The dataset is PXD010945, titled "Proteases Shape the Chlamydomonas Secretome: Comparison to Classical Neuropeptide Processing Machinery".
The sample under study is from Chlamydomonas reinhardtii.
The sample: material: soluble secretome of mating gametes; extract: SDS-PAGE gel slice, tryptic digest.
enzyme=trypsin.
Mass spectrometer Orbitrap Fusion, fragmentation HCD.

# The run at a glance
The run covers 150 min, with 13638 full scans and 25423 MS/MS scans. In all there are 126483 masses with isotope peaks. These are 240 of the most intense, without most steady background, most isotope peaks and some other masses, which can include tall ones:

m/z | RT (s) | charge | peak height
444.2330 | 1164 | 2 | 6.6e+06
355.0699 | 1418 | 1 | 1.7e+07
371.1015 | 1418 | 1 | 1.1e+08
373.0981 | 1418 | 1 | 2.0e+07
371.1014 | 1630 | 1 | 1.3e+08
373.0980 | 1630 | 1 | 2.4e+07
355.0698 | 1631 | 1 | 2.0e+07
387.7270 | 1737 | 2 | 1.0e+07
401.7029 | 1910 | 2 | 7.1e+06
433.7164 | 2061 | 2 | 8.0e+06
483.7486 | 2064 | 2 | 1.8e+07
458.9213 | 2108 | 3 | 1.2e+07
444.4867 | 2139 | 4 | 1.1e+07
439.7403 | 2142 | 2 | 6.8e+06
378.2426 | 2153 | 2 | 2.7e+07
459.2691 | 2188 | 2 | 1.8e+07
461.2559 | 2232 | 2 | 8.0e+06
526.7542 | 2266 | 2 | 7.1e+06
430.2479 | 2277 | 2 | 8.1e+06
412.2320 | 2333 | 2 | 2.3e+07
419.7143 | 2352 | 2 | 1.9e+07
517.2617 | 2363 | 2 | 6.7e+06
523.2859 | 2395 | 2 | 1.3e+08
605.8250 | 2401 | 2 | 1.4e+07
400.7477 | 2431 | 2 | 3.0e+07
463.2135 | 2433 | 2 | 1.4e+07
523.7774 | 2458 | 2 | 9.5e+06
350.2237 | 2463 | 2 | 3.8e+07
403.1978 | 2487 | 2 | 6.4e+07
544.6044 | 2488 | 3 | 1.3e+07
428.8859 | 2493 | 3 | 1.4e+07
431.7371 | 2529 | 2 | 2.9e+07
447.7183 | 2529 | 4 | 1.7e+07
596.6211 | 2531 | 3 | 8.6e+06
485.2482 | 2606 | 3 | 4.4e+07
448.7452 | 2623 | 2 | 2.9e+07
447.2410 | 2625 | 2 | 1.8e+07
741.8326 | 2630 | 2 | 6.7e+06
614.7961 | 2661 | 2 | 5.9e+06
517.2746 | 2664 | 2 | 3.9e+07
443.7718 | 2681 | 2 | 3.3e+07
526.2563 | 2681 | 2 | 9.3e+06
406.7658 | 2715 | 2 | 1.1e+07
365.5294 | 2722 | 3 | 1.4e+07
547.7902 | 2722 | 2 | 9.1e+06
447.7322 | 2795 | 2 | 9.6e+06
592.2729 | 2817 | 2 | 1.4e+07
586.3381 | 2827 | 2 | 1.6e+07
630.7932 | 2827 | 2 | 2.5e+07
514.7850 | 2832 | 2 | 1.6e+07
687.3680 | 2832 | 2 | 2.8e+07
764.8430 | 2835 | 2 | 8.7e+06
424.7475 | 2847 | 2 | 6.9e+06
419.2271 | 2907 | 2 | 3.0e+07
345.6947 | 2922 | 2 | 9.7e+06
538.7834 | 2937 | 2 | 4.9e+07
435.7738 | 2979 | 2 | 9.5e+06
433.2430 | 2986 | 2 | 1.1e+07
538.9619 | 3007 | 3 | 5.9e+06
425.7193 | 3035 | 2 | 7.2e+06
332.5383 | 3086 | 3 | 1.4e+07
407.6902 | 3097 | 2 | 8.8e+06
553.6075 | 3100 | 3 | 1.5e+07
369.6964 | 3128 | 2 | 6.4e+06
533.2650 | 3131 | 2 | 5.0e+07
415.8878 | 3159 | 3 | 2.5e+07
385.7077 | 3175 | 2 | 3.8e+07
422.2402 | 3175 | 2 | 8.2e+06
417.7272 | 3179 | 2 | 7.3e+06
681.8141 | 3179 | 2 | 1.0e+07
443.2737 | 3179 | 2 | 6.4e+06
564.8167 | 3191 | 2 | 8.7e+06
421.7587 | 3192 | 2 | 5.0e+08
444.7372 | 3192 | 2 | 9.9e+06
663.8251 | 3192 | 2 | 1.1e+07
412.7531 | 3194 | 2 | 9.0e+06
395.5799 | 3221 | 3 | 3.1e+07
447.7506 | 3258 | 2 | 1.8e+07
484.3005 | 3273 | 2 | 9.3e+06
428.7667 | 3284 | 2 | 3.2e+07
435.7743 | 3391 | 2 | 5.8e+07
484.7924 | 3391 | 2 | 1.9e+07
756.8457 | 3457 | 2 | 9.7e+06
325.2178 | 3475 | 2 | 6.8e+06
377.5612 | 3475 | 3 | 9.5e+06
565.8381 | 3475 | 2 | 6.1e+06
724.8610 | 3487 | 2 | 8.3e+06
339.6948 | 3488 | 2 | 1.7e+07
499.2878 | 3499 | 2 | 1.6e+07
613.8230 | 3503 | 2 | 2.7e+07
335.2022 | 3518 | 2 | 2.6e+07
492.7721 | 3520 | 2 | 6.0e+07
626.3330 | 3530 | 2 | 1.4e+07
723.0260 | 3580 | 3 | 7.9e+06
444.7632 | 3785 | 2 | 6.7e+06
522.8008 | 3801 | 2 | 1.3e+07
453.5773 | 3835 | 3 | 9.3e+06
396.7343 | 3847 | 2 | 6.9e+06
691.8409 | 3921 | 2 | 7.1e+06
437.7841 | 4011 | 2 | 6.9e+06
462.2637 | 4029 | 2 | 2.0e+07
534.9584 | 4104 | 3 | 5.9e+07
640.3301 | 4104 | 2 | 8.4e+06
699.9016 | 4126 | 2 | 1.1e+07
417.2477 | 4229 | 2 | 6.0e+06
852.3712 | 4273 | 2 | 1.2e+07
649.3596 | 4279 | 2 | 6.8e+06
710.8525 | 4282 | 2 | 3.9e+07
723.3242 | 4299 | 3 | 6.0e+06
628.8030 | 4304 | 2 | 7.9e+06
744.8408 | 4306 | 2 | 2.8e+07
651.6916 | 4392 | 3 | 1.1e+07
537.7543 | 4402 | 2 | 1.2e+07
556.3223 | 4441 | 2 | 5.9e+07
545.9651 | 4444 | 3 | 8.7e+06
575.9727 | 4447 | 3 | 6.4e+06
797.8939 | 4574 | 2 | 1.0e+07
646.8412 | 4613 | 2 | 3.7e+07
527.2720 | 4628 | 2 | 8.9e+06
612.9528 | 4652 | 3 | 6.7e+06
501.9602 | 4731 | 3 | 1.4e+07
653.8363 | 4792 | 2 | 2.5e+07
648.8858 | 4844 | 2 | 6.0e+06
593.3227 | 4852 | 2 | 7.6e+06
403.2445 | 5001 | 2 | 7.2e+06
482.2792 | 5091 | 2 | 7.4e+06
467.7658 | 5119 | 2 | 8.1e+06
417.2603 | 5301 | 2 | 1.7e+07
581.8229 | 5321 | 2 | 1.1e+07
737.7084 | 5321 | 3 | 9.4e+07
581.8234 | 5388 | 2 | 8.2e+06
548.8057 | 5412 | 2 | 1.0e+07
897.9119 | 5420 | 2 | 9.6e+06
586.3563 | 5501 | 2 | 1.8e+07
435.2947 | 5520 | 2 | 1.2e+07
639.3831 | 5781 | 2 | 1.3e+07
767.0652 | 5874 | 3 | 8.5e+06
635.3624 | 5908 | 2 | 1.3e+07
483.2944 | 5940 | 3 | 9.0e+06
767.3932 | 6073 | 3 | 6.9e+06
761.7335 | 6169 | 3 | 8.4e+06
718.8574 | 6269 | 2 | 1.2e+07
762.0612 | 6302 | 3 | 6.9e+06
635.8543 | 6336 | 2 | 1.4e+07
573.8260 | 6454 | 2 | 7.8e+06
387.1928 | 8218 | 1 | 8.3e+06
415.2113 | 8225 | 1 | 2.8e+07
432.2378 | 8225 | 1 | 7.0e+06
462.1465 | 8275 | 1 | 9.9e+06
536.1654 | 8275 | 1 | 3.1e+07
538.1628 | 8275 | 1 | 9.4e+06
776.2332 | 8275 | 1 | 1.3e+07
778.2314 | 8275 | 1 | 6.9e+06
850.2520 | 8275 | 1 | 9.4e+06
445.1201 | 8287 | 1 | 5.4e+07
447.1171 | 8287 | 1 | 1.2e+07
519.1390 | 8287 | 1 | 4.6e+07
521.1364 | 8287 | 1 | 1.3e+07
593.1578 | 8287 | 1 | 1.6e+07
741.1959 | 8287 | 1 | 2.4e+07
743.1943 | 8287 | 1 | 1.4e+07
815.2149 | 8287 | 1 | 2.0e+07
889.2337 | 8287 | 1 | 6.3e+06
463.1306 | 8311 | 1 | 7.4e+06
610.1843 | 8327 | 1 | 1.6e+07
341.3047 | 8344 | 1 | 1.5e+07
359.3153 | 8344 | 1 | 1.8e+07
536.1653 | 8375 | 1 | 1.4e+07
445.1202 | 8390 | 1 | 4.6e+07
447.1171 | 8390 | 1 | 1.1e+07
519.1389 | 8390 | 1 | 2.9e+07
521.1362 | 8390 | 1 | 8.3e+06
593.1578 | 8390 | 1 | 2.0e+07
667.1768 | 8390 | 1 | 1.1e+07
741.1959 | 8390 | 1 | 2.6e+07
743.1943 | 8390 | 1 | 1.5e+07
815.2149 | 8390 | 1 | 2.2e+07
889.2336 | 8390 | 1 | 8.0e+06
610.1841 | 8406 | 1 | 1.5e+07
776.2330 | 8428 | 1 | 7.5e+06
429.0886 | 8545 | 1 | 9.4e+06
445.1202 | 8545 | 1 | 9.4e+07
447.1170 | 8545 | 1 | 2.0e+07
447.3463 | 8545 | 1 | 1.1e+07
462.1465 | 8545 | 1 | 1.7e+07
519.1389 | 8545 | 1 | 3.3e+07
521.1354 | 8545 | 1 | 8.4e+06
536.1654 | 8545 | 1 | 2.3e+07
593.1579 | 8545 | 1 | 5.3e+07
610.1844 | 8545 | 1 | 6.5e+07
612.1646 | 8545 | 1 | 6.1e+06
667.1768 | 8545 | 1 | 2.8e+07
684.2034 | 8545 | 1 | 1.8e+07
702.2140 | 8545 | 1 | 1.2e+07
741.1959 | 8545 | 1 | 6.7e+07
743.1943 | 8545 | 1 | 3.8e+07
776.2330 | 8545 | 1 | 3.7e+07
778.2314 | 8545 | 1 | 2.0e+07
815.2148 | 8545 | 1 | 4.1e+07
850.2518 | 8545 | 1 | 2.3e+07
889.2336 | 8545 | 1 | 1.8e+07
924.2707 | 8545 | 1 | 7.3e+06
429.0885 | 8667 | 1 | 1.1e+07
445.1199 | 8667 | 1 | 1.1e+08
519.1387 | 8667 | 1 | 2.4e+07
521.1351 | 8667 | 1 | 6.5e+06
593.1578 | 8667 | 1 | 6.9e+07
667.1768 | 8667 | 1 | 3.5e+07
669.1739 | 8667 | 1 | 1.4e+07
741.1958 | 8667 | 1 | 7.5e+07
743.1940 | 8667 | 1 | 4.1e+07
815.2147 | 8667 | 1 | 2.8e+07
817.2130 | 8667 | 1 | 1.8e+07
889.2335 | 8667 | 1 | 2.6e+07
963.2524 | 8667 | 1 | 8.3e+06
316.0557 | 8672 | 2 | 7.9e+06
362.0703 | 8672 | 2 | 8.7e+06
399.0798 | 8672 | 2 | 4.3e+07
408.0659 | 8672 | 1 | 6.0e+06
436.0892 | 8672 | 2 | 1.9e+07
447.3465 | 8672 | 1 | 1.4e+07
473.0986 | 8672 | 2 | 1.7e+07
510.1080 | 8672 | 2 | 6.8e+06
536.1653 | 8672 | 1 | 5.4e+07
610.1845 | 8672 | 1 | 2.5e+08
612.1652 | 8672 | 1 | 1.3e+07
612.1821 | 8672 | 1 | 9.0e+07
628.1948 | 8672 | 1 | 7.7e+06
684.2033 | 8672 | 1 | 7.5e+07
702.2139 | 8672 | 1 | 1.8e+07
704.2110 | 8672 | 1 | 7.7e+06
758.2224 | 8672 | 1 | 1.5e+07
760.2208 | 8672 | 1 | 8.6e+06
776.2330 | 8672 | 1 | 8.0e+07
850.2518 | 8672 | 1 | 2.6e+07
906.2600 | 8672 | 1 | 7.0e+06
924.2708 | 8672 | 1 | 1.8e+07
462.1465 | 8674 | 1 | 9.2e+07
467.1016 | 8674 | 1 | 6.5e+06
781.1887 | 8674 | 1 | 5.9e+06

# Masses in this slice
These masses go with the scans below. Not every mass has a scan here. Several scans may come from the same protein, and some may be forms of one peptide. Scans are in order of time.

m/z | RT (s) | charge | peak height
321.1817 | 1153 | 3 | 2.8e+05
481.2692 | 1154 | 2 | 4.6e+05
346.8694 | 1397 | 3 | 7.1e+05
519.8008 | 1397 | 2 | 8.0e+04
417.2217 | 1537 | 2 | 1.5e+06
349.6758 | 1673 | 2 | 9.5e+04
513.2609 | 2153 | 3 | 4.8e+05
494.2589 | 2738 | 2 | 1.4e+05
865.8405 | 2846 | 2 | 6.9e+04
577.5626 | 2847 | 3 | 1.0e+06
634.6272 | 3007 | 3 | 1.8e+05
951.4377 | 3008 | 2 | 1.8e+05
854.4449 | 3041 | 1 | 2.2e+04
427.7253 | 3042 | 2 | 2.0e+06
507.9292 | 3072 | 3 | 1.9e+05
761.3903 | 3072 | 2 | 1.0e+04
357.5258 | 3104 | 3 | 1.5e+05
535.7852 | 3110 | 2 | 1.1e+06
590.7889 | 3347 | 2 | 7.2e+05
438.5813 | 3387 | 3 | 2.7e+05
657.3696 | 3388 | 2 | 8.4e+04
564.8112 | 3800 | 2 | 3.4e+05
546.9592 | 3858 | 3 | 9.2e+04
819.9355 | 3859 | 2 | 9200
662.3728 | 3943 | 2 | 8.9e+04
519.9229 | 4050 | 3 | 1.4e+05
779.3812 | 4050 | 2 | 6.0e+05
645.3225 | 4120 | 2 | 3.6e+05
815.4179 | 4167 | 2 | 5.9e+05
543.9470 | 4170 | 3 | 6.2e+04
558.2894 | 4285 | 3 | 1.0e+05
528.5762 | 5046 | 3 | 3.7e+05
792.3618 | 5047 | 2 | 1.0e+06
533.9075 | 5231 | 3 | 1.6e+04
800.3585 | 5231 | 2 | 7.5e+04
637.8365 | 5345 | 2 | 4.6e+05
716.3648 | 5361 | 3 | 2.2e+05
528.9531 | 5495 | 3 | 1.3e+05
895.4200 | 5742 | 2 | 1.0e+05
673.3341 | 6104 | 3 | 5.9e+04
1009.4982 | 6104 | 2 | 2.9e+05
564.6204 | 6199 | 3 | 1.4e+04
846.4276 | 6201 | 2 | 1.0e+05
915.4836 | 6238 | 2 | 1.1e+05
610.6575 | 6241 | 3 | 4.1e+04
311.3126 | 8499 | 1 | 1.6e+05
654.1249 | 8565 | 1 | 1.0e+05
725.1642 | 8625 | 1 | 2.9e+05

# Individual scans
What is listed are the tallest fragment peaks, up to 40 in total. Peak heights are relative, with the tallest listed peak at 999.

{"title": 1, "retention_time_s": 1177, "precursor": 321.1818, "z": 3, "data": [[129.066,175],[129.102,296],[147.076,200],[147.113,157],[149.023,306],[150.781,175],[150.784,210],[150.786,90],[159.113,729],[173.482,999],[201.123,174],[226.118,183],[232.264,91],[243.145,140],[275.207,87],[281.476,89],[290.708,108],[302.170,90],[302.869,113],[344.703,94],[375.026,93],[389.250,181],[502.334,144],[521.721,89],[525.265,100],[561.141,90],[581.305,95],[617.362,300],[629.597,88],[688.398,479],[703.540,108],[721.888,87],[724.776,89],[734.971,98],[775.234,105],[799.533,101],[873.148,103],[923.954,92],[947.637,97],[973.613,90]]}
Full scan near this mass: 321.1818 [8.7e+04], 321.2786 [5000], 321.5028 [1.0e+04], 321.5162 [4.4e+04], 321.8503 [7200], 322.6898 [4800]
Assigned peaks:
147.11	y1 +K
275.21	y2 +K
389.25	y3 +N
502.33	y4 +L
617.36	y5 +D
688.40	y6 +A
344.70	y6++
129.10	y1-H2O
147.08	a2
Sequences that fit:
  SSVADLNKK: 0.99

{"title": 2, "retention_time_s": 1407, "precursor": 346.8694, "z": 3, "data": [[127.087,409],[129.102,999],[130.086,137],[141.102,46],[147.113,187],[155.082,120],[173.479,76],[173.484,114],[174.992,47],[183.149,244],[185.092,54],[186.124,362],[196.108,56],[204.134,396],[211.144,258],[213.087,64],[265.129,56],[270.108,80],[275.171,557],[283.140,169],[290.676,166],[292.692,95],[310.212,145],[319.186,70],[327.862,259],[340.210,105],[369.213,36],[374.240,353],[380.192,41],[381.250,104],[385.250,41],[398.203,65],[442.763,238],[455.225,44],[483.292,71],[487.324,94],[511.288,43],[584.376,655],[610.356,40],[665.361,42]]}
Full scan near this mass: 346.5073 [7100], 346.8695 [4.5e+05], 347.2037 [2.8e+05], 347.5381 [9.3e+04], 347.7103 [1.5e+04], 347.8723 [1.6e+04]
Assigned peaks:
147.11	y1 +K
204.13	y2 +G
275.17	y3 +A
374.24	y4 +V
487.32	y5 +L
584.38	y6 +P
292.69	y6++
385.25	y8++ +GK
442.76	y9++ +D
327.86	y10+++ +P
155.08	b2 +GP
270.11	b3 +D
455.23	b5 +GK
665.36	b7 +PL
129.10	y1-H2O
130.09	y1-NH3
186.12	y2-H2O
127.09	a2
183.15	PL-CO internal
185.09	PD-CO internal
211.14	PL internal
213.09	PD internal
310.21	PLV internal
381.25	PLVA internal
398.20	PDGK internal
Sequences that fit:
  GPDGKPLVAGK: 0.99

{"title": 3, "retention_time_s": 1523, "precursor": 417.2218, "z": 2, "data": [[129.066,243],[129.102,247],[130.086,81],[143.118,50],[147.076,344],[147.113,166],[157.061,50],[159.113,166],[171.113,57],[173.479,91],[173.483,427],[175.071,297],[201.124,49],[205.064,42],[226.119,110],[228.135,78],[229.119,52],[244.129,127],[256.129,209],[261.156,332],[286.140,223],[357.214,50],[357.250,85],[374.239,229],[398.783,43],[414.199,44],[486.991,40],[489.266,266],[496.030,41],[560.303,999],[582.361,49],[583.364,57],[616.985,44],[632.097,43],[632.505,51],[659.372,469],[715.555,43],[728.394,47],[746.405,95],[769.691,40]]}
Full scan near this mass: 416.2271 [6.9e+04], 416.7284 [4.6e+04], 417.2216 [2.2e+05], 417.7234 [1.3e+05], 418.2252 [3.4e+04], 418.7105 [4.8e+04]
Compared with scan 1, this peptide measures about 128.09 Da lighter. The peaks in common include scan 1's y1. Shifted by that mass: scan 1's y3 to 261.16 (y2 here), y4 to 374.24 (y3 here), y5 to 489.27 (y4 here), y6 to 560.30 (y5 here).
Assigned peaks:
147.11	y1 +K
261.16	y2 +N
374.24	y3 +L
489.27	y4 +D
560.30	y5 +A
659.37	y6 +V
746.41	y7 +S
175.07	b2 +SS
129.10	y1-H2O
130.09	y1-NH3
244.13	y2-NH3
357.21	y3-NH3
728.39	y7-H2O
157.06	b2-H2O
256.13	b3-H2O
147.08	a2
143.12	VA-CO internal
171.11	VA internal
201.12	DL-CO internal
228.14	LN internal
229.12	DL internal
286.14	VAD internal
414.20	ADLN internal
Sequences that fit:
  SSVADLNK: 0.99

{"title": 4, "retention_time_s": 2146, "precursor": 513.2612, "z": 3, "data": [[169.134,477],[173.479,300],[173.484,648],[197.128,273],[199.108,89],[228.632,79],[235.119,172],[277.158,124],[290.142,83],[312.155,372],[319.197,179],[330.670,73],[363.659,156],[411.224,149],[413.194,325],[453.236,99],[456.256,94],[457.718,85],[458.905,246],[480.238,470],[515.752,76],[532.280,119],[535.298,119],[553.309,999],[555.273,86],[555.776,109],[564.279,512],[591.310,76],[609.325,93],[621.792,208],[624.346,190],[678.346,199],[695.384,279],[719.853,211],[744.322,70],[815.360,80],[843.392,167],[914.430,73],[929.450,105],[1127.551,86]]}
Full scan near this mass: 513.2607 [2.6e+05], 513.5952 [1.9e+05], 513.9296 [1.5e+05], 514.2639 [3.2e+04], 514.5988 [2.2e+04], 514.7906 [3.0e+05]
Assigned peaks:
319.20	y3 +ATK
456.26	y4 +H
228.63	y4++
553.31	y5 +P
277.16	y5++
624.35	y6 +A
695.38	y7 +A
929.45	y9 +SM[+15.9949]
515.75	y10++ +T
1127.55	y11 +P
564.28	y11++
621.79	y12++ +D
719.85	y14++ +PV
480.24	y14+++
197.13	b2 +VP
411.22	b4 +VD
609.33	b6 +PT
843.39	b8 +SM[+15.9949]
914.43	b9 +A
535.30	y5-H2O
532.28	y11-CH4SO++
555.27	y11-H2O++
591.31	b6-H2O
678.35	b7-H2O
169.13	a2
199.11	PT internal
235.12	PH internal
312.16	PVD internal
555.78	y11-H2O++ isotope
Sequences that fit:
  VPVDPTSM[+15.9949]AAPHATK: 0.99

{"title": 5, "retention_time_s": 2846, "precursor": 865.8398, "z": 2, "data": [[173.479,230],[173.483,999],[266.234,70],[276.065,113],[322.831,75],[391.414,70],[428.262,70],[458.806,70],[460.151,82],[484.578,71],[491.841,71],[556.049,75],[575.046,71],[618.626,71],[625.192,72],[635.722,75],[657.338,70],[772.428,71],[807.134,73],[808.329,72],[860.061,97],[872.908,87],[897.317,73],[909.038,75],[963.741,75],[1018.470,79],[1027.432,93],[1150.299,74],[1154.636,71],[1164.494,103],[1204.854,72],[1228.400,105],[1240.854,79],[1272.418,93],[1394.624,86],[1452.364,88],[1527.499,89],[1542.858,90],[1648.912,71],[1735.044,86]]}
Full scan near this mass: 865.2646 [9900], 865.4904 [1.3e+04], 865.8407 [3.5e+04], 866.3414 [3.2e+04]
Assigned peaks:
1027.43	y8
1164.49	y9 +H
808.33	y12++ +C[+57.0215]YQ
276.07	b2 +DC[+57.0215]
635.72	b9++
Sequences that fit:
  DC[+57.0215]YQHFC[+57.0215]C[+57.0215]VENAK: 0.90

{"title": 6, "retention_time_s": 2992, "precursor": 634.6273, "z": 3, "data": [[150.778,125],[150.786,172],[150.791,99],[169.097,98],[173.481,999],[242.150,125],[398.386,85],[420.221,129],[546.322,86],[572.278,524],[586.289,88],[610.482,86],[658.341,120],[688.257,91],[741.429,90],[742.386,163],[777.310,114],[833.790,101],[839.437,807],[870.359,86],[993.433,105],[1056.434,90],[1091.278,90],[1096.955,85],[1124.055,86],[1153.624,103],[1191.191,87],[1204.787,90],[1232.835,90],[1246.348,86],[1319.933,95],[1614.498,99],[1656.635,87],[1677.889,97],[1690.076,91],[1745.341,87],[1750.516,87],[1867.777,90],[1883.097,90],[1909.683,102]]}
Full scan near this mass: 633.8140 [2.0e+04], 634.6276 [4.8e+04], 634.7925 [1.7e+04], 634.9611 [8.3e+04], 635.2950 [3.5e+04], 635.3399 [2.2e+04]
Assigned peaks:
572.28	y5
742.39	y7 +AV
839.44	y8 +P
420.22	y8++
777.31	b8
688.26	b7-H2O
Sequences that fit:
  [+42.0106]-ATAM[+15.9949]DTGAGASAPAVPQGDR: 0.60

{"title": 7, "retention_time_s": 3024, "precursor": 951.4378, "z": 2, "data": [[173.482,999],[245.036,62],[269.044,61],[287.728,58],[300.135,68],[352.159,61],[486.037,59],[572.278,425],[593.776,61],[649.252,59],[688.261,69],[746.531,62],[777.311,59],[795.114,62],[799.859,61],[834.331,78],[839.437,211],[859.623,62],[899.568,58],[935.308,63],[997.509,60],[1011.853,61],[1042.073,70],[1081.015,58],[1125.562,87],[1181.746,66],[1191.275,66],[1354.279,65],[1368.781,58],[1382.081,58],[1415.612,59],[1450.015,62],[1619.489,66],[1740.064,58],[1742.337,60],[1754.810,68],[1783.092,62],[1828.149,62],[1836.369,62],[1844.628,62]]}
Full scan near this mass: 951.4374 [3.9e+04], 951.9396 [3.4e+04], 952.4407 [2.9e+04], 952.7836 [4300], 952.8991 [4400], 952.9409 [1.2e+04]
Assigned peaks:
572.28	y5
839.44	y8 +PAV
997.51	y10 +SA
1125.56	y12 +GA
649.25	b6
777.31	b8 +GA
834.33	b9 +G
799.86	y17-H2O++
688.26	b7-H2O
Sequences that fit:
  [+42.0106]-ATAM[+15.9949]DTGAGASAPAVPQGDR: 0.90

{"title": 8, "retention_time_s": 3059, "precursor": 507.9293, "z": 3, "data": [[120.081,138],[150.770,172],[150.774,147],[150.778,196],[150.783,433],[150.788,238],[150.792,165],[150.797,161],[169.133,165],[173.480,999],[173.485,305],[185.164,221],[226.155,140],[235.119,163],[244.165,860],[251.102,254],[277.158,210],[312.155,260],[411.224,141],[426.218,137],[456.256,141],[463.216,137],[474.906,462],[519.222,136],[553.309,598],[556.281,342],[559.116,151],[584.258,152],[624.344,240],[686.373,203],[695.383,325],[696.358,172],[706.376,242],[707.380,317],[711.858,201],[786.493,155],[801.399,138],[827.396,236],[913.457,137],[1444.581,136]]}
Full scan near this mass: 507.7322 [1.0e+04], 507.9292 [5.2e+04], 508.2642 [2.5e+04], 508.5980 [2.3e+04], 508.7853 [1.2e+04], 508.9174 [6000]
Relative to scan 4, the neutral mass is about 16.00 Da lighter. Shared peaks include that scan's b4, y4, y5, y5++, y6 and y7. Shifted by that mass, divided by the ion's charge: scan 4's b8 to 827.40, y9 to 913.46, y11++ to 556.28, y14++ to 711.86, y14+++ to 474.91.
Assigned peaks:
456.26	y4
553.31	y5 +P
277.16	y5++
624.34	y6 +A
695.38	y7 +A
913.46	y9 +SM
556.28	y11++ +PT
711.86	y14++ +PVD
474.91	y14+++
411.22	b4
696.36	b7 +PTS
827.40	b8 +M
169.13	a2
312.16	PVD internal
Sequences that fit:
  VPVDPTSMAAPHATK: 0.99

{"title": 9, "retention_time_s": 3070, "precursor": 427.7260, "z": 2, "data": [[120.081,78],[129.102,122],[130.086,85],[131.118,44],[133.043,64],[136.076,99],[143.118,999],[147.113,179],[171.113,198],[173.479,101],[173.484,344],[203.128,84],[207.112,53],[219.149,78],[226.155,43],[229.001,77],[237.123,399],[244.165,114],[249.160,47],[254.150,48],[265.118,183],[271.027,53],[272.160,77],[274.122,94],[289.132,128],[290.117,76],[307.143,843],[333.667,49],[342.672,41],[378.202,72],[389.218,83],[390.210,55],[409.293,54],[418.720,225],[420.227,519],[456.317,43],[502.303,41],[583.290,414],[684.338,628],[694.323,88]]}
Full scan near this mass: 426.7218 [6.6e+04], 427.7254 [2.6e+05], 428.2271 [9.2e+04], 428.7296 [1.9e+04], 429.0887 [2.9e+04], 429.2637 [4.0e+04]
Assigned peaks:
147.11	y1 +K
307.14	y2 +C[+57.0215]
420.23	y3 +L
583.29	y4 +Y
684.34	y5 +T
342.67	y5++
171.11	b2 +GL
272.16	b3 +T
129.10	y1-H2O
130.09	y1-NH3
289.13	y2-H2O
290.12	y2-NH3
333.67	y5-H2O++
390.21	y6-H2O++
254.15	b3-H2O
143.12	a2
244.17	a3
418.72	prec-H2O++
237.12	TY-CO internal
265.12	TY internal
274.12	LC[+57.0215] internal
378.20	LTY internal
133.04	imm. C(cam)
136.08	imm. Y
Sequences that fit:
  GLTYLC[+57.0215]K: 0.99

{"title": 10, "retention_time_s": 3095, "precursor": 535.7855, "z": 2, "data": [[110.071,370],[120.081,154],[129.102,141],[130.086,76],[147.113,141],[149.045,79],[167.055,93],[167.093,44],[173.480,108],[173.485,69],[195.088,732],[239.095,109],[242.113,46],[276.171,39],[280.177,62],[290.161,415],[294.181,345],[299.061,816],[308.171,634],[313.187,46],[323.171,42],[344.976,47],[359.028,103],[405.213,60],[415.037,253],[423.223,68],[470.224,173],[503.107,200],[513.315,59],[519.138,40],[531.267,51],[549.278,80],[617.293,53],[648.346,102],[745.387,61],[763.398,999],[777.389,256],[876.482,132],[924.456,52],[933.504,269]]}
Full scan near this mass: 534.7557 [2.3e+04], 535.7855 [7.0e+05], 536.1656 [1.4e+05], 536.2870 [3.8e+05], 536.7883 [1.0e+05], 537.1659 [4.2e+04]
Assigned peaks:
147.11	y1 +K
294.18	y2 +F
423.22	y3 +E
763.40	y7
876.48	y8 +I
933.50	y9 +G
195.09	b2 +HG
308.17	b3 +I
549.28	b6 +PGS
648.35	b7 +V
777.39	b8 +E
924.46	b9 +F
129.10	y1-H2O
130.09	y1-NH3
276.17	y2-H2O
405.21	y3-H2O
745.39	y7-H2O
290.16	b3-H2O
531.27	b6-H2O
167.09	a2
280.18	a3
242.11	PGS internal
470.22	PGSVE internal
617.29	PGSVEF internal
110.07	imm. H
120.08	imm. F
Sequences that fit:
  HGIPGSVEFK: 0.99

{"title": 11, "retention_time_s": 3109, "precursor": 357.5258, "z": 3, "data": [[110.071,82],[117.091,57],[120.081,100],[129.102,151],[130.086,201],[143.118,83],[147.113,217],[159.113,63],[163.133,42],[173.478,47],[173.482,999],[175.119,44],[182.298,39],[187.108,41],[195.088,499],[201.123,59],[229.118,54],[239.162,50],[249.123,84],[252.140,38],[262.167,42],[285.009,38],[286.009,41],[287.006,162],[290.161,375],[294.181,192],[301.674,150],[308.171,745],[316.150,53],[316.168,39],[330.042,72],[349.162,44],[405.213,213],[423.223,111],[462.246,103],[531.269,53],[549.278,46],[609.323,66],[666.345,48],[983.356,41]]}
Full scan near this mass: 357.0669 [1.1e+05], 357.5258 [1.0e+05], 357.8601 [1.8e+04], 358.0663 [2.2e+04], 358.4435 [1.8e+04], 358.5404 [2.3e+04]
The same neutral mass as scan 10, at another charge and at about the same time. The peaks in common include scan 10's b2, b3, b6, y1, y2 and y3.
Assigned peaks:
147.11	y1 +K
294.18	y2 +F
423.22	y3 +E
609.32	y5 +SV
666.35	y6 +G
195.09	b2 +HG
308.17	b3 +I
462.25	b5 +PG
549.28	b6 +S
129.10	y1-H2O
130.09	y1-NH3
405.21	y3-H2O
290.16	b3-H2O
531.27	b6-H2O
159.11	SV-CO internal
187.11	SV internal
201.12	VE-CO internal
229.12	VE internal
316.15	SVE internal
110.07	imm. H
120.08	imm. F
Sequences that fit:
  HGIPGSVEFK: 0.99

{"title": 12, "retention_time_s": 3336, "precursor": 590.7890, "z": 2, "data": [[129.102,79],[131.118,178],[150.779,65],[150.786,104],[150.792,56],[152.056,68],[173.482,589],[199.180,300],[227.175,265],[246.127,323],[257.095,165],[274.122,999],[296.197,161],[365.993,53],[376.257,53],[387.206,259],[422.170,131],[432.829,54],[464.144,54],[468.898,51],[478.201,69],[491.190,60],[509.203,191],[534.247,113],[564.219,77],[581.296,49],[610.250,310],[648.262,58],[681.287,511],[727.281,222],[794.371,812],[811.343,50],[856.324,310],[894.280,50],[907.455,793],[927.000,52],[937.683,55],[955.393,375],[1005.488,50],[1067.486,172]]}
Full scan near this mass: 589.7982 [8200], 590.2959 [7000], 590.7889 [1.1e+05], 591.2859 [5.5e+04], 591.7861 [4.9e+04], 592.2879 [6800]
Assigned peaks:
422.17	y3 +C[+57.0215]DK
509.20	y4 +S
610.25	y5 +T
681.29	y6 +A
794.37	y7 +I
907.46	y8 +I
1067.49	y9 +C[+57.0215]
534.25	y9++
274.12	b2 +IC[+57.0215]
387.21	b3 +I
129.10	y1-H2O
491.19	y4-H2O
246.13	a2
464.14	TSC[+57.0215]D internal
Sequences that fit:
  IC[+57.0215]IIATSC[+57.0215]DK: 0.99
Probable co-eluting peptide: LLVEYDNC[+57.0215]R, 2+, precursor 591.28. Ions: b2 227.18, y4 564.22, y5 727.28, y6 856.32, y7 955.39

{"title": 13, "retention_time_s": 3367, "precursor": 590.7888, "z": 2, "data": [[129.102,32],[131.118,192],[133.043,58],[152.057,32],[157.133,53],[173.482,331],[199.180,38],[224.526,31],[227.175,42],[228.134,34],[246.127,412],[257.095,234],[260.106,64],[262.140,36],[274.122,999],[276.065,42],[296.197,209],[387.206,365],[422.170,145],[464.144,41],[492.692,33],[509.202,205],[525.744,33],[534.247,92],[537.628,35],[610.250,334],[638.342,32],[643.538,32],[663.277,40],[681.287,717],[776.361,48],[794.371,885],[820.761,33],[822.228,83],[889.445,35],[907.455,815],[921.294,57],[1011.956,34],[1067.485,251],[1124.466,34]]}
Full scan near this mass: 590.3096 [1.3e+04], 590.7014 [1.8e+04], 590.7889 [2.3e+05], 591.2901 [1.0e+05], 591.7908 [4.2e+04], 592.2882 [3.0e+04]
Same precursor as scan 12. Shared peaks include that scan's y3, y4, y5, y6, y7, y8, y9 and y9++.
Assigned peaks:
262.14	y2 +DK
422.17	y3 +C[+57.0215]
509.20	y4 +S
610.25	y5 +T
681.29	y6 +A
794.37	y7 +I
907.46	y8 +I
1067.49	y9 +C[+57.0215]
534.25	y9++
274.12	b2 +IC[+57.0215]
387.21	b3 +I
129.10	y1-H2O
663.28	y6-H2O
776.36	y7-H2O
889.45	y8-H2O
246.13	a2
199.18	II-CO internal
227.18	II internal
276.07	C[+57.0215]D internal
464.14	TSC[+57.0215]D internal
133.04	imm. C(cam)
Sequences that fit:
  IC[+57.0215]IIATSC[+57.0215]DK: 0.99

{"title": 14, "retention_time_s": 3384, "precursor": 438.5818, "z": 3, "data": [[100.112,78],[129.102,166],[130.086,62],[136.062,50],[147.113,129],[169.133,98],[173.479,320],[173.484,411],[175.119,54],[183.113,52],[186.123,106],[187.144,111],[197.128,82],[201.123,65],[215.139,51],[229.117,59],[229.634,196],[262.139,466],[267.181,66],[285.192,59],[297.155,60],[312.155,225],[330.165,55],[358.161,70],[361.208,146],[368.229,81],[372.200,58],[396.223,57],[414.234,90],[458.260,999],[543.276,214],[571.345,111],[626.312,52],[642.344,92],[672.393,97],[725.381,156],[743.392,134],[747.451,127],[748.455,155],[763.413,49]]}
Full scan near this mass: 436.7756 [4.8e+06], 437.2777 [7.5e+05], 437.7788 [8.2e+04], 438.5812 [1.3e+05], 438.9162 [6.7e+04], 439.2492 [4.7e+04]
Assigned peaks:
147.11	y1 +K
262.14	y2 +D
361.21	y3 +V
458.26	y4 +P
229.63	y4++
571.35	y5 +L
672.39	y6 +T
186.12	b2 +GK
285.19	b3 +V
414.23	b4 +E
543.28	b5 +E
642.34	b6 +V
743.39	b7 +T
372.20	b7++
129.10	y1-H2O
130.09	y1-NH3
267.18	b3-H2O
396.22	b4-H2O
725.38	b7-H2O
169.13	PV-CO internal
183.11	VT-H2O internal
187.14	TL-CO internal
197.13	PV internal
201.12	VT internal
215.14	TL internal
229.12	VE internal
312.16	PVD internal
330.17	EVT internal
358.16	VEE internal
Sequences that fit:
  GKVEEVTLPVDK: 0.99

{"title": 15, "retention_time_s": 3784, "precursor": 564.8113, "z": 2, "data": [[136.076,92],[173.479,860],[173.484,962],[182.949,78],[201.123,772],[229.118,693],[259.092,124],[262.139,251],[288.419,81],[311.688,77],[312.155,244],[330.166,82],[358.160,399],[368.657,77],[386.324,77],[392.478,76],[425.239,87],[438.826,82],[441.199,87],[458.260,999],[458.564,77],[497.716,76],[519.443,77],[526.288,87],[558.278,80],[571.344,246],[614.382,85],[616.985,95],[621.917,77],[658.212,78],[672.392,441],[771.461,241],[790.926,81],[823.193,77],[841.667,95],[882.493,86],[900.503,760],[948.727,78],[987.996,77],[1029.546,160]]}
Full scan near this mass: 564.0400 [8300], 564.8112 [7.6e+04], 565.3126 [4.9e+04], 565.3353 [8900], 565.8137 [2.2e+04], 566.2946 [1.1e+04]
Relative to scan 14, this peptide measures about 185.12 Da lighter. Recurring here: that scan's y2, y4, y5 and y6. Shifted by that mass: scan 14's b4 to 229.12 (b2 here), b5 to 358.16 (b3 here), b7 to 558.28 (b5 here).
Assigned peaks:
262.14	y2 +DK
458.26	y4 +PV
571.34	y5 +L
672.39	y6 +T
771.46	y7 +V
900.50	y8 +E
1029.55	y9 +E
229.12	b2 +VE
358.16	b3 +E
558.28	b5 +VT
882.49	y8-H2O
201.12	a2
330.17	a3
259.09	EE internal
312.16	PVD internal
425.24	LPVD internal
Sequences that fit:
  VEEVTLPVDK: 0.99

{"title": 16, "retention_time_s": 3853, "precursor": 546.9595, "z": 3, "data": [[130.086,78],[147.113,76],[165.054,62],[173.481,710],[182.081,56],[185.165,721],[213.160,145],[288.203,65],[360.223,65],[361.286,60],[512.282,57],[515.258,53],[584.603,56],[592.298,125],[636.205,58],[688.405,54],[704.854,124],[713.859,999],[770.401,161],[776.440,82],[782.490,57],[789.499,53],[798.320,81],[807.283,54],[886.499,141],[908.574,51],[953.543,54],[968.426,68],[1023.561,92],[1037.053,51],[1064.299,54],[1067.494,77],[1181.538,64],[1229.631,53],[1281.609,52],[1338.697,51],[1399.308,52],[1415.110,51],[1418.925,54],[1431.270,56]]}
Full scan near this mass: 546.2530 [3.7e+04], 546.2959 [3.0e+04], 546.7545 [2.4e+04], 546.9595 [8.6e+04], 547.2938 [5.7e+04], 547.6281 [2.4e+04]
Assigned peaks:
147.11	y1 +K
360.22	y3 +NV
886.50	y9
1023.56	y10 +H
512.28	y10++
592.30	y11++ +C[+57.0215]
713.86	y14++ +GSV
770.40	y15++ +I
213.16	b2 +VI
1067.49	b11
130.09	y1-NH3
704.85	y14-H2O++
185.17	a2
Sequences that fit:
  VIGSVC[+57.0215]HGAEGLVNVK: 0.99

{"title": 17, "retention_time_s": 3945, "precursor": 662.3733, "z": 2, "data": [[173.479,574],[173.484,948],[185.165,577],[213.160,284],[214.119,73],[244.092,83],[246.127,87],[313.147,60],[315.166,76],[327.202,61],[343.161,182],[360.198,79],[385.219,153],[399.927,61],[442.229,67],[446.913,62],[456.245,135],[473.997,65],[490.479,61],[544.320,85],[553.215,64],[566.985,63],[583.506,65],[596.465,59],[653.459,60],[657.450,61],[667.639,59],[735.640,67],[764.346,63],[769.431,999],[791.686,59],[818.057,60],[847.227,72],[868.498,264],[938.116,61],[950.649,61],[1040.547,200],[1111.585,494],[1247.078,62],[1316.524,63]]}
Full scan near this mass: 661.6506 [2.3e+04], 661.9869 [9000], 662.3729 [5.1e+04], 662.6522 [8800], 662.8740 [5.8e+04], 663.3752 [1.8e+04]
Assigned peaks:
360.20	y3 +QGR
544.32	y5 +AL
769.43	y7 +PQ
385.22	y7++
868.50	y8 +V
1040.55	y10 +GD
1111.59	y11 +A
213.16	b2 +IV
456.25	b5 +AGD
185.17	a2
244.09	AGD internal
343.16	VAGD internal
Sequences that fit:
  IVAGDVPQALQGR: 0.99

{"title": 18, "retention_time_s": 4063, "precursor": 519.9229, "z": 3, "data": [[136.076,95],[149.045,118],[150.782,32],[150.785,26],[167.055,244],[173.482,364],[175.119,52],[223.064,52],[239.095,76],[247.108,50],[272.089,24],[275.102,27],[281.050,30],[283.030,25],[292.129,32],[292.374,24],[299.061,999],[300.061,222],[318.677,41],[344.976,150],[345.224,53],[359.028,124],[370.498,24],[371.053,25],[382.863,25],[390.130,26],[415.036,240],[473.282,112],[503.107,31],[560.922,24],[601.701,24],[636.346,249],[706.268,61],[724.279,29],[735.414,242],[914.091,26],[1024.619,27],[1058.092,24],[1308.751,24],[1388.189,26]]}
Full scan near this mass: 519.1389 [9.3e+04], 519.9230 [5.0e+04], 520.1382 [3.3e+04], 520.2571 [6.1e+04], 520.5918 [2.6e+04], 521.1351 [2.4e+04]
Assigned peaks:
175.12	y1 +R
345.22	y3 +VA
473.28	y4 +Q
636.35	y5 +Y
318.68	y5++
735.41	y6 +V
724.28	b6
275.10	b2-H2O
390.13	b3-H2O
706.27	b6-H2O
136.08	imm. Y
Sequences that fit:
  EYDTNTVVYQVAR: 0.99

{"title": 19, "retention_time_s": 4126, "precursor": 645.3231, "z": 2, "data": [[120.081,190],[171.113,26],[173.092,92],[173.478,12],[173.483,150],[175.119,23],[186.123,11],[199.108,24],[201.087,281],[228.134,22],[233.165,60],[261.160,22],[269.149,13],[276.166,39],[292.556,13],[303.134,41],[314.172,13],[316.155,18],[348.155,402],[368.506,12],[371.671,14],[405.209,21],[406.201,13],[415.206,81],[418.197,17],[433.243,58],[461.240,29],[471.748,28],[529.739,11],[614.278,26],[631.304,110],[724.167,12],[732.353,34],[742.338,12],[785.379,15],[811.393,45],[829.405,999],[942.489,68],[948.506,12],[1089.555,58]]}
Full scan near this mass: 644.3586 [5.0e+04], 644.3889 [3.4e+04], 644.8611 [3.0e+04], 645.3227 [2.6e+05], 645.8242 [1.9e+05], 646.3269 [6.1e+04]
Assigned peaks:
175.12	y1 +R
276.17	y2 +T
405.21	y3 +E
631.30	y5 +PE
316.16	y5++
732.35	y6 +T
829.41	y7 +P
415.21	y7++
942.49	y8 +L
471.75	y8++
1089.56	y9 +F
201.09	b2 +AE
348.16	b3 +F
461.24	b4 +L
614.28	y5-NH3
811.39	y7-H2O
406.20	y7-H2O++
173.09	a2
433.24	a4
171.11	PT-CO internal
199.11	PT internal
233.17	FL-CO internal
261.16	FL internal
120.08	imm. F
Sequences that fit:
  AEFLPTPEETR: 0.99

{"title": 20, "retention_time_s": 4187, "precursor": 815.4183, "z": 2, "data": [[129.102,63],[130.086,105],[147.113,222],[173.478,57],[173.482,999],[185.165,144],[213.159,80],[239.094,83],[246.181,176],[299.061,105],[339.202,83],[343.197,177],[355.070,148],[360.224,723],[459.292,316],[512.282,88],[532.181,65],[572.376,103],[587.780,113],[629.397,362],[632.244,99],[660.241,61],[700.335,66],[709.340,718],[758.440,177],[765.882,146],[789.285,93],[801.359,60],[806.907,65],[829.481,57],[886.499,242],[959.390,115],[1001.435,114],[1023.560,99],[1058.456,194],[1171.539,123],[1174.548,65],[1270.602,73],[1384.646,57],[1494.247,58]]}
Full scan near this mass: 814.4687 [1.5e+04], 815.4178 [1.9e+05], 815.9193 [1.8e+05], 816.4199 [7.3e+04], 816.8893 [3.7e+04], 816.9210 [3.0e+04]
Against scan 16, this peptide measures about 9.03 Da lighter. Shared peaks include that scan's b2, y1, y3, y9, y10 and y10++. Moved by the same mass, divided by the ion's charge: scan 16's b11 to 1058.46, y11++ to 587.78, y14++ to 709.34, y15++ to 765.88.
Assigned peaks:
147.11	y1 +K
246.18	y2 +V
360.22	y3 +N
459.29	y4 +V
572.38	y5 +L
629.40	y6 +G
758.44	y7 +E
829.48	y8 +A
886.50	y9 +G
1023.56	y10 +H
512.28	y10++
1174.55	y11 +C[+47.9847]
587.78	y11++
709.34	y14++ +GSV
765.88	y15++ +I
213.16	b2 +VI
801.36	b8
1001.44	b10 +AE
1058.46	b11 +G
1171.54	b12 +L
1270.60	b13 +V
1384.65	b14 +N
129.10	y1-H2O
130.09	y1-NH3
343.20	y3-NH3
700.34	y14-H2O++
339.20	b4-H2O
185.17	a2
806.91	prec-NH3++
Sequences that fit:
  VIGSVC[+47.9847]HGAEGLVNVK: 0.90

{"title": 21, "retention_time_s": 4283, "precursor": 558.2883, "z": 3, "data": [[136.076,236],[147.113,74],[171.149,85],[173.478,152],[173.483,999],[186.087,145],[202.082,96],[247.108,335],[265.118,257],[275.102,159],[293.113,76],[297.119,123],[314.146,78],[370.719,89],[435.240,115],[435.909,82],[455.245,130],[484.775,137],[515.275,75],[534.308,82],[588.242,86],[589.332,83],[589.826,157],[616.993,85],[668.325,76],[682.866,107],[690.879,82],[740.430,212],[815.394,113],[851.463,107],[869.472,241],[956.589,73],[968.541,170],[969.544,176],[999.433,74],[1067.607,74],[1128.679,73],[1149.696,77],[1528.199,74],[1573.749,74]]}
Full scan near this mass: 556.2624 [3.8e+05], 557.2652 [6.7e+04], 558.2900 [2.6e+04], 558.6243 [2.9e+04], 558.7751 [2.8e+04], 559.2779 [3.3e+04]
Assigned peaks:
147.11	y1 +K
740.43	y6
370.72	y6++
869.47	y7 +E
435.24	y7++
968.54	y8 +V
484.78	y8++
1067.61	y9 +V
534.31	y9++
690.88	y12++ +GQQ
515.28	y13+++ +Y
293.11	b2 +EY
851.46	y7-H2O
589.33	y10-H2O++
589.83	y10-NH3++
275.10	b2-H2O
588.24	b5-H2O
265.12	a2
186.09	GQ internal
314.15	GQQ internal
136.08	imm. Y
969.54	y8 isotope
Sequences that fit:
  EYGQQVVETEHLLK: 0.90

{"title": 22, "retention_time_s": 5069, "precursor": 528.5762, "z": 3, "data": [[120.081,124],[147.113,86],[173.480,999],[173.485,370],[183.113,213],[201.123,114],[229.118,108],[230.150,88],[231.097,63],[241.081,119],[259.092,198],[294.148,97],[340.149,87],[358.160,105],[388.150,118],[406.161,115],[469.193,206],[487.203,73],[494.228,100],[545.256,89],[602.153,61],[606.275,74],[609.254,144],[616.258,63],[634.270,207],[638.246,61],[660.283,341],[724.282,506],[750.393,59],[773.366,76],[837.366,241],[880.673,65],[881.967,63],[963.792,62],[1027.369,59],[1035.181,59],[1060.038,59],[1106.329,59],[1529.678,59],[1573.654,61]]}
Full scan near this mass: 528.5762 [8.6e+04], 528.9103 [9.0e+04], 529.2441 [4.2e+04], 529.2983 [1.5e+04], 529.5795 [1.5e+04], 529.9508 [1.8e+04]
Assigned peaks:
147.11	y1 +K
294.15	y2 +M[+15.9949]
494.23	y4 +EA
609.25	y5 +D
724.28	y6 +D
837.37	y7 +L
229.12	b2 +EV
358.16	b3 +E
487.20	b4 +E
634.27	b5 +F
230.15	y2-CH4SO
545.26	y5-CH4SO
660.28	y6-CH4SO
773.37	y7-CH4SO
340.15	b3-H2O
469.19	b4-H2O
616.26	b5-H2O
201.12	a2
606.28	a5
388.15	EEF-H2O internal
406.16	EEF internal
120.08	imm. F
Sequences that fit:
  EVEEFLLDDEAM[+15.9949]K: 0.99

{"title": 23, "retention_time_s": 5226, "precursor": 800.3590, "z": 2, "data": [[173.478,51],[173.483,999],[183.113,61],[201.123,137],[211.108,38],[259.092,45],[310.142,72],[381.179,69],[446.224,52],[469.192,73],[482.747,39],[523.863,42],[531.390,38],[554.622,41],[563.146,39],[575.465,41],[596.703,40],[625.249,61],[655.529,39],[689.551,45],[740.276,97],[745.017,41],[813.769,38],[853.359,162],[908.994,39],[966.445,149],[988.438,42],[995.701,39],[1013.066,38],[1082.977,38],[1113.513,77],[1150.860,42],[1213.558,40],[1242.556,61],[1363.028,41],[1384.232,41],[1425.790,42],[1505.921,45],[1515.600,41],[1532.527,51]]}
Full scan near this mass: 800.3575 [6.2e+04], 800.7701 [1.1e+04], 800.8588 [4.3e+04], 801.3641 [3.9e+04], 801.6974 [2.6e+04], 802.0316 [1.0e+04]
Relative to scan 22, this peptide measures about 16.00 Da heavier. Moved by the same mass: that scan's y2 to 310.14, y5 to 625.25, y6 to 740.28, y7 to 853.36.
Assigned peaks:
310.14	y2 +M[+31.9898]K
381.18	y3 +A
625.25	y5 +DE
740.28	y6 +D
853.36	y7 +L
966.45	y8 +L
1113.51	y9 +F
1242.56	y10 +E
211.11	b2-H2O
469.19	b4-H2O
201.12	a2
Sequences that fit:
  EVEEFLLDDEAM[+31.9898]K: 0.90

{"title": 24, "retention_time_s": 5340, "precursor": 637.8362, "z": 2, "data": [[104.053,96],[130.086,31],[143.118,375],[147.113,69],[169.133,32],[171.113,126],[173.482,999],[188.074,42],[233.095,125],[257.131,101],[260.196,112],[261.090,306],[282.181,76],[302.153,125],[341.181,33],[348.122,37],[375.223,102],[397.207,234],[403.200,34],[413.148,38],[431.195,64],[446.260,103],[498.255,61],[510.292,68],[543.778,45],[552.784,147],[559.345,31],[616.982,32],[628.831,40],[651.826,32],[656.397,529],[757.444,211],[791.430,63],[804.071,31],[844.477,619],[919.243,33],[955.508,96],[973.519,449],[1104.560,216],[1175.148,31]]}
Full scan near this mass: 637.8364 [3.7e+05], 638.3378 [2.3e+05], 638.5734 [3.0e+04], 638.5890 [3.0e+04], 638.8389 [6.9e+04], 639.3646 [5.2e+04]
Assigned peaks:
147.11	y1 +K
260.20	y2 +I
375.22	y3 +D
446.26	y4 +A
559.35	y5 +L
656.40	y6 +P
757.44	y7 +T
844.48	y8 +S
973.52	y9 +E
1104.56	y10 +M
552.78	y10++
171.11	b2 +GL
302.15	b3 +M
431.20	b4 +E
130.09	y1-NH3
955.51	y9-H2O
543.78	y10-H2O++
143.12	a2
403.20	a4
628.83	prec-H2O++
233.10	ME-CO internal
261.09	ME internal
282.18	PLA internal
348.12	MES internal
397.21	PLAD internal
510.29	PLADI internal
104.05	imm. M
Sequences that fit:
  GLMESTPLADIK: 0.99

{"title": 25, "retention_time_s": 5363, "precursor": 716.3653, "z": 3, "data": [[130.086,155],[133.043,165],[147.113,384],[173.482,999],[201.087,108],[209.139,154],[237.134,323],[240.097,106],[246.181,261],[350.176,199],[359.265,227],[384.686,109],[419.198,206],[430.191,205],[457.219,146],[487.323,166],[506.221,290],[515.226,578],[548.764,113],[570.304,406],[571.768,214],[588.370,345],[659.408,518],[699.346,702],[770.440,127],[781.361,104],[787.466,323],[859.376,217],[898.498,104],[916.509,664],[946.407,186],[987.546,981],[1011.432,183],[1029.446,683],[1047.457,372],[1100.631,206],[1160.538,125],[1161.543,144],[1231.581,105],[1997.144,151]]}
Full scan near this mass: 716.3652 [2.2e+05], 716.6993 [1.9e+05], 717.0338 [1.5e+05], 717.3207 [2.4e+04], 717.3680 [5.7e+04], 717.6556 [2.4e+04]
Assigned peaks:
147.11	y1 +K
246.18	y2 +V
359.27	y3 +I
487.32	y4 +Q
588.37	y5 +T
659.41	y6 +A
787.47	y7 +Q
916.51	y8 +E
987.55	y9 +A
1100.63	y10 +I
237.13	b2 +HV
457.22	b4 +YG
570.30	b5 +I
699.35	b6 +E
350.18	b6++
859.38	b7 +C[+57.0215]
430.19	b7++
946.41	b8 +S
1047.46	b9 +T
1160.54	b10 +I
1231.58	b11 +A
130.09	y1-NH3
770.44	y7-NH3
898.50	y8-H2O
1029.45	b9-H2O
515.23	b9-H2O++
571.77	b10-H2O++
209.14	a2
201.09	AE internal
133.04	imm. C(cam)
1161.54	b10 isotope
Sequences that fit:
  HVYGIEC[+57.0215]STIAEQATQIVK: 0.99

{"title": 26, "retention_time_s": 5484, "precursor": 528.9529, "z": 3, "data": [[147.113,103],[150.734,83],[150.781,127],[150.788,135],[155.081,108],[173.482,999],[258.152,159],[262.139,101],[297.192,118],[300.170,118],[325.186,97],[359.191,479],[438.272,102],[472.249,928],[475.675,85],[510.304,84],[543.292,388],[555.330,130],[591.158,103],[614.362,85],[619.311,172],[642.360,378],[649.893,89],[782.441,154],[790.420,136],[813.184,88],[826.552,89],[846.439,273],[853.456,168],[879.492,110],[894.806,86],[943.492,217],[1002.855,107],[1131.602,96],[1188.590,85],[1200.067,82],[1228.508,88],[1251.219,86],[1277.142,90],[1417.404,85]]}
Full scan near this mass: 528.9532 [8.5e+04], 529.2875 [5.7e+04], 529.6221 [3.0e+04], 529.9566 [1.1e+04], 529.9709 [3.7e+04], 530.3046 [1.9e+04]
Assigned peaks:
147.11	y1 +K
262.14	y2 +D
359.19	y3 +P
619.31	y5 +IM[+15.9949]
846.44	y8 +GGI
943.49	y9 +P
472.25	y9++
543.29	b4
642.36	b5 +V
853.46	b8 +PGG
782.44	y8-CH4SO
879.49	y9-CH4SO
614.36	a5
155.08	PG internal
300.17	WL internal
325.19	PGGI internal
438.27	PGGII internal
Sequences that fit:
  DKWLVPGGIIM[+15.9949]PDK: 0.99

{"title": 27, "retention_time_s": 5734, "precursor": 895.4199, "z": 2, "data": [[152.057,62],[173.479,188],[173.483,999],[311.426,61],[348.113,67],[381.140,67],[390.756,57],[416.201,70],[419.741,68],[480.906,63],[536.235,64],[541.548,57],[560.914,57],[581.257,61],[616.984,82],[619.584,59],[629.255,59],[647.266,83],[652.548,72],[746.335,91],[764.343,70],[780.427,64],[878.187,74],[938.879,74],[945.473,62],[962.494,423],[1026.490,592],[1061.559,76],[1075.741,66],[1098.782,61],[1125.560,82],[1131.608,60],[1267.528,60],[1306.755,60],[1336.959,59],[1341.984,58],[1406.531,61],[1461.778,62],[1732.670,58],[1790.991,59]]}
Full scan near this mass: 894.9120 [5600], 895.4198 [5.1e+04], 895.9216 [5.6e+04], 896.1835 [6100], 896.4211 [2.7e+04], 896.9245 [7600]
Assigned peaks:
1026.49	y8
1125.56	y9 +V
764.34	b7
962.49	y8-CH4SO
1061.56	y9-CH4SO
647.27	b6-H2O
746.34	b7-H2O
Sequences that fit:
  EDATFTVPYELTM[+15.9949]TR: 0.60

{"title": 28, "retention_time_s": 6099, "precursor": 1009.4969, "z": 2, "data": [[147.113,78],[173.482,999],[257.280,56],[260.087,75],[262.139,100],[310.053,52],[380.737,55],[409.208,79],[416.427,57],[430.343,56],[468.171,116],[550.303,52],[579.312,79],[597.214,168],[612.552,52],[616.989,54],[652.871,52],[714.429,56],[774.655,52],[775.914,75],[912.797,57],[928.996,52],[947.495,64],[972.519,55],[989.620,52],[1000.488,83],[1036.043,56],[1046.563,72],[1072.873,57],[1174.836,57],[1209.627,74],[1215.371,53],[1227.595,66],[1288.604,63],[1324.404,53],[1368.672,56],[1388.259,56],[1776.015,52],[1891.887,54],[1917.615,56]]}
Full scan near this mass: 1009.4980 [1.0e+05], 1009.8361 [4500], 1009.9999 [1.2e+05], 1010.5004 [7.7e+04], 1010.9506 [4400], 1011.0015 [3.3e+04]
Assigned peaks:
147.11	y1 +K
262.14	y2 +D
409.21	y3 +F
579.31	y5 +AV
947.50	y8 +RPD
1046.56	y9 +V
1209.63	y10 +Y
775.91	y13++ +EVL
468.17	b5
597.21	b6 +E
1227.60	b11
1000.49	prec-H2O++
260.09	SGD internal
Sequences that fit:
  [-17.0265]-QPSGDEVLYVRPDAVFDK: 0.99

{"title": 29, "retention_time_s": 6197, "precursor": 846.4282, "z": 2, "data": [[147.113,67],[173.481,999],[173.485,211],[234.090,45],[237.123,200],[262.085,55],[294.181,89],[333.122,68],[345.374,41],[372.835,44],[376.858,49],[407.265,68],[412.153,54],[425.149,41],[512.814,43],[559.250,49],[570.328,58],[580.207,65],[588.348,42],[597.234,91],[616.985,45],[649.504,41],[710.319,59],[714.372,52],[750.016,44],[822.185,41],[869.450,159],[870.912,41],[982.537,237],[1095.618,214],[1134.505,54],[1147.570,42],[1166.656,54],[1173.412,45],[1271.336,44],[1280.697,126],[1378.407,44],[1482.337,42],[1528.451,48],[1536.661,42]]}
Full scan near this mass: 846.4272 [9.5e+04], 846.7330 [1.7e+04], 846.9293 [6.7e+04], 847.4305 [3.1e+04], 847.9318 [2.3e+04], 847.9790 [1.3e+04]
Assigned peaks:
147.11	y1 +K
294.18	y2 +F
407.27	y3 +L
570.33	y4 +Y
869.45	y7 +NNA
982.54	y8 +L
1095.62	y9 +I
1166.66	y10 +A
1280.70	y11 +N
714.37	y12++ +M[+15.9949]
412.15	b3 +TYM[+15.9949]
597.23	b5 +NA
710.32	b6 +I
580.21	b5-NH3
237.12	a2
234.09	M[+15.9949]N-CO internal
262.09	M[+15.9949]N internal
333.12	M[+15.9949]NA internal
425.15	YM[+15.9949]N internal
Sequences that fit:
  TYM[+15.9949]NAILNNAYLFK: 0.99

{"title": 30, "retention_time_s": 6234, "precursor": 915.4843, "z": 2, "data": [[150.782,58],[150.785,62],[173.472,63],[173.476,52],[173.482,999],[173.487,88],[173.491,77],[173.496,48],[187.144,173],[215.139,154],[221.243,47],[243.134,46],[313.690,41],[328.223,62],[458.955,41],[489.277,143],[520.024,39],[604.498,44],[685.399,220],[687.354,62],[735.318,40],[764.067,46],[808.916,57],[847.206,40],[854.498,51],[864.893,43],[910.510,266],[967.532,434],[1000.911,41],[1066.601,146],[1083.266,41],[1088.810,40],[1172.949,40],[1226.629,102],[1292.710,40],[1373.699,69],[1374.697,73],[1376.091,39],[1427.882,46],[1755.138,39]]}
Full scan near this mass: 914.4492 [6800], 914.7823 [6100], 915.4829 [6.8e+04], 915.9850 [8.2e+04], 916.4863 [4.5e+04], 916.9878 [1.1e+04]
Assigned peaks:
489.28	y4
685.40	y6 +PV
910.51	y8 +PQ
967.53	y9 +G
1066.60	y10 +V
1226.63	y11 +C[+57.0215]
1373.70	y12 +F
687.35	y12++
215.14	b2 +TL
328.22	b3 +L
187.14	a2
243.13	LE internal
1374.70	y12 isotope
Sequences that fit:
  TLLEFC[+57.0215]VGPQPVSNLR: 0.99

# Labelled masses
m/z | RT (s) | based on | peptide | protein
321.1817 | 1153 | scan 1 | SSVADLNKK | glucose-6-phosphate 1-epimerase (A0A2K3CVA1)
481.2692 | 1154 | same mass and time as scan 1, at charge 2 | SSVADLNKK | glucose-6-phosphate 1-epimerase (A0A2K3CVA1)
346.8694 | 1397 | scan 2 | GPDGKPLVAGK | DJ-1/PfpI domain-containing protein (A0A2K3E4Y8)
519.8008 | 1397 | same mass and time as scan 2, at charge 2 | GPDGKPLVAGK | DJ-1/PfpI domain-containing protein (A0A2K3E4Y8)
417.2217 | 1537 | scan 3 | SSVADLNK | glucose-6-phosphate 1-epimerase (A0A2K3CVA1)
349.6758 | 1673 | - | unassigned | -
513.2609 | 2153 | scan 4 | VPVDPTSM[+15.9949]AAPHATK | DJ-1/PfpI domain-containing protein (A0A2K3E4Y8)
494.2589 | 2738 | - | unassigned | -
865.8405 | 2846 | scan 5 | DC[+57.0215]YQHFC[+57.0215]C[+57.0215]VENAK | glucose-6-phosphate 1-epimerase (A0A2K3CVA1)
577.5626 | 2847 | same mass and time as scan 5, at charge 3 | DC[+57.0215]YQHFC[+57.0215]C[+57.0215]VENAK | glucose-6-phosphate 1-epimerase (A0A2K3CVA1)
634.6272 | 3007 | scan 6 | [+42.0106]-ATAM[+15.9949]DTGAGASAPAVPQGDR (uncertain) | PRMT1, if the peptide is right
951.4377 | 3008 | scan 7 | [+42.0106]-ATAM[+15.9949]DTGAGASAPAVPQGDR | PRMT1
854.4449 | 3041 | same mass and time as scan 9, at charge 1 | GLTYLC[+57.0215]K | glucose-6-phosphate 1-epimerase (A0A2K3CVA1)
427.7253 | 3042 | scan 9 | GLTYLC[+57.0215]K | glucose-6-phosphate 1-epimerase (A0A2K3CVA1)
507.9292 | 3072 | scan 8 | VPVDPTSMAAPHATK | DJ-1/PfpI domain-containing protein (A0A2K3E4Y8)
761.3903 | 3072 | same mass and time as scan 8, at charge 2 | VPVDPTSMAAPHATK | DJ-1/PfpI domain-containing protein (A0A2K3E4Y8)
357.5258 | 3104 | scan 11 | HGIPGSVEFK | glucose-6-phosphate 1-epimerase (A0A2K3CVA1)
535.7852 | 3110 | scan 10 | HGIPGSVEFK | glucose-6-phosphate 1-epimerase (A0A2K3CVA1)
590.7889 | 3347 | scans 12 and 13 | IC[+57.0215]IIATSC[+57.0215]DK | DJ-1/PfpI domain-containing protein (A0A2K3E4Y8)
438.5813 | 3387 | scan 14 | GKVEEVTLPVDK | PRMT1
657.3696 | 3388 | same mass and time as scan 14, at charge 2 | GKVEEVTLPVDK | PRMT1
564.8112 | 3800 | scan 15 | VEEVTLPVDK | PRMT1
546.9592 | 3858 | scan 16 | VIGSVC[+57.0215]HGAEGLVNVK | DJ-1/PfpI domain-containing protein (A0A2K3E4Y8)
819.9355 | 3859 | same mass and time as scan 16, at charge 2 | VIGSVC[+57.0215]HGAEGLVNVK | DJ-1/PfpI domain-containing protein (A0A2K3E4Y8)
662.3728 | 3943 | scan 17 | IVAGDVPQALQGR | Clp R domain-containing protein (A0A2K3E193)
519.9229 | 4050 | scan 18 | EYDTNTVVYQVAR | GMP phosphodiesterase delta subunit domain-containing protein (A8JFW5)
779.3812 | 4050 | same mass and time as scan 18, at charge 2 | EYDTNTVVYQVAR | GMP phosphodiesterase delta subunit domain-containing protein (A8JFW5)
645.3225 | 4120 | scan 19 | AEFLPTPEETR | Uncharacterized protein (A0A2K3E4Q3)
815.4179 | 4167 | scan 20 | VIGSVC[+47.9847]HGAEGLVNVK | DJ-1/PfpI domain-containing protein (A0A2K3E4Y8)
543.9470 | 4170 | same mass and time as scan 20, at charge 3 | VIGSVC[+47.9847]HGAEGLVNVK | DJ-1/PfpI domain-containing protein (A0A2K3E4Y8)
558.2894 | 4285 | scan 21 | EYGQQVVETEHLLK | Clp R domain-containing protein (A0A2K3E193)
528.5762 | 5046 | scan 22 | EVEEFLLDDEAM[+15.9949]K | DJ-1/PfpI domain-containing protein (A0A2K3E4Y8)
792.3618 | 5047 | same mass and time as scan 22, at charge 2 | EVEEFLLDDEAM[+15.9949]K | DJ-1/PfpI domain-containing protein (A0A2K3E4Y8)
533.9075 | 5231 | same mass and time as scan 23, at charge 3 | EVEEFLLDDEAM[+31.9898]K | DJ-1/PfpI domain-containing protein (A0A2K3E4Y8)
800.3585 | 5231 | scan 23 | EVEEFLLDDEAM[+31.9898]K | DJ-1/PfpI domain-containing protein (A0A2K3E4Y8)
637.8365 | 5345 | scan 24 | GLMESTPLADIK | DJ-1/PfpI domain-containing protein (A0A2K3E4Y8)
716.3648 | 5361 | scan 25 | HVYGIEC[+57.0215]STIAEQATQIVK | PRMT1
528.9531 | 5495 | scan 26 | DKWLVPGGIIM[+15.9949]PDK | PRMT1
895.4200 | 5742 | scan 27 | EDATFTVPYELTM[+15.9949]TR (uncertain) | PRMT1, if the peptide is right
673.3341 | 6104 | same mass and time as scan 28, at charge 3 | [-17.0265]-QPSGDEVLYVRPDAVFDK | glucose-6-phosphate 1-epimerase (A0A2K3CVA1)
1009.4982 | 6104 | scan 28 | [-17.0265]-QPSGDEVLYVRPDAVFDK | glucose-6-phosphate 1-epimerase (A0A2K3CVA1)
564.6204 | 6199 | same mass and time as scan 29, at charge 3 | TYM[+15.9949]NAILNNAYLFK | PRMT1
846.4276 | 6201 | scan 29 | TYM[+15.9949]NAILNNAYLFK | PRMT1
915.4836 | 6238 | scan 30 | TLLEFC[+57.0215]VGPQPVSNLR | GMP phosphodiesterase delta subunit domain-containing protein (A8JFW5)
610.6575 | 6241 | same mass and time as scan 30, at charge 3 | TLLEFC[+57.0215]VGPQPVSNLR | GMP phosphodiesterase delta subunit domain-containing protein (A8JFW5)
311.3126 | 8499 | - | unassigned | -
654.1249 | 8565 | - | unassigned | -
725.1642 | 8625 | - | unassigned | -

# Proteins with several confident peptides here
- Scans 1, 3, 5, 9, 10, 11 and 28: 6 peptides of glucose-6-phosphate 1-epimerase (CHLRE_16g677450v5, A0A2K3CVA1). These scans cover residues 35-53, 86-103, 222-228 and 293-305 of its 331 residues.
- Scans 2, 4, 8, 12, 13, 16, 20, 22, 23 and 24: 6 peptides of DJ-1/PfpI domain-containing protein (CHLRE_01g004900v5, A0A2K3E4Y8). These scans cover residues 5-14, 51-90 and 128-154 of its 227 residues.
- Scans 7, 14, 15, 25, 26 and 29: 6 peptides of Protein arginine N-methyltransferase 1 (PRMT1, A8IEF3). These scans cover residues 2-21, 49-62, 87-105, 118-129 and 156-169 of its 345 residues. Scans 6 and 27 may belong here too.
- Scans 17 and 21: 2 peptides of Clp R domain-containing protein (CHLRE_02g090850v5, A0A2K3E193). These scans cover residues 121-134 and 320-332 of its 1012 residues.
- Scans 18 and 30: 2 peptides of GMP phosphodiesterase delta subunit domain-containing protein (CHLRE_07g356400v5, A8JFW5). These scans cover residues 39-51 and 89-104 of its 183 residues.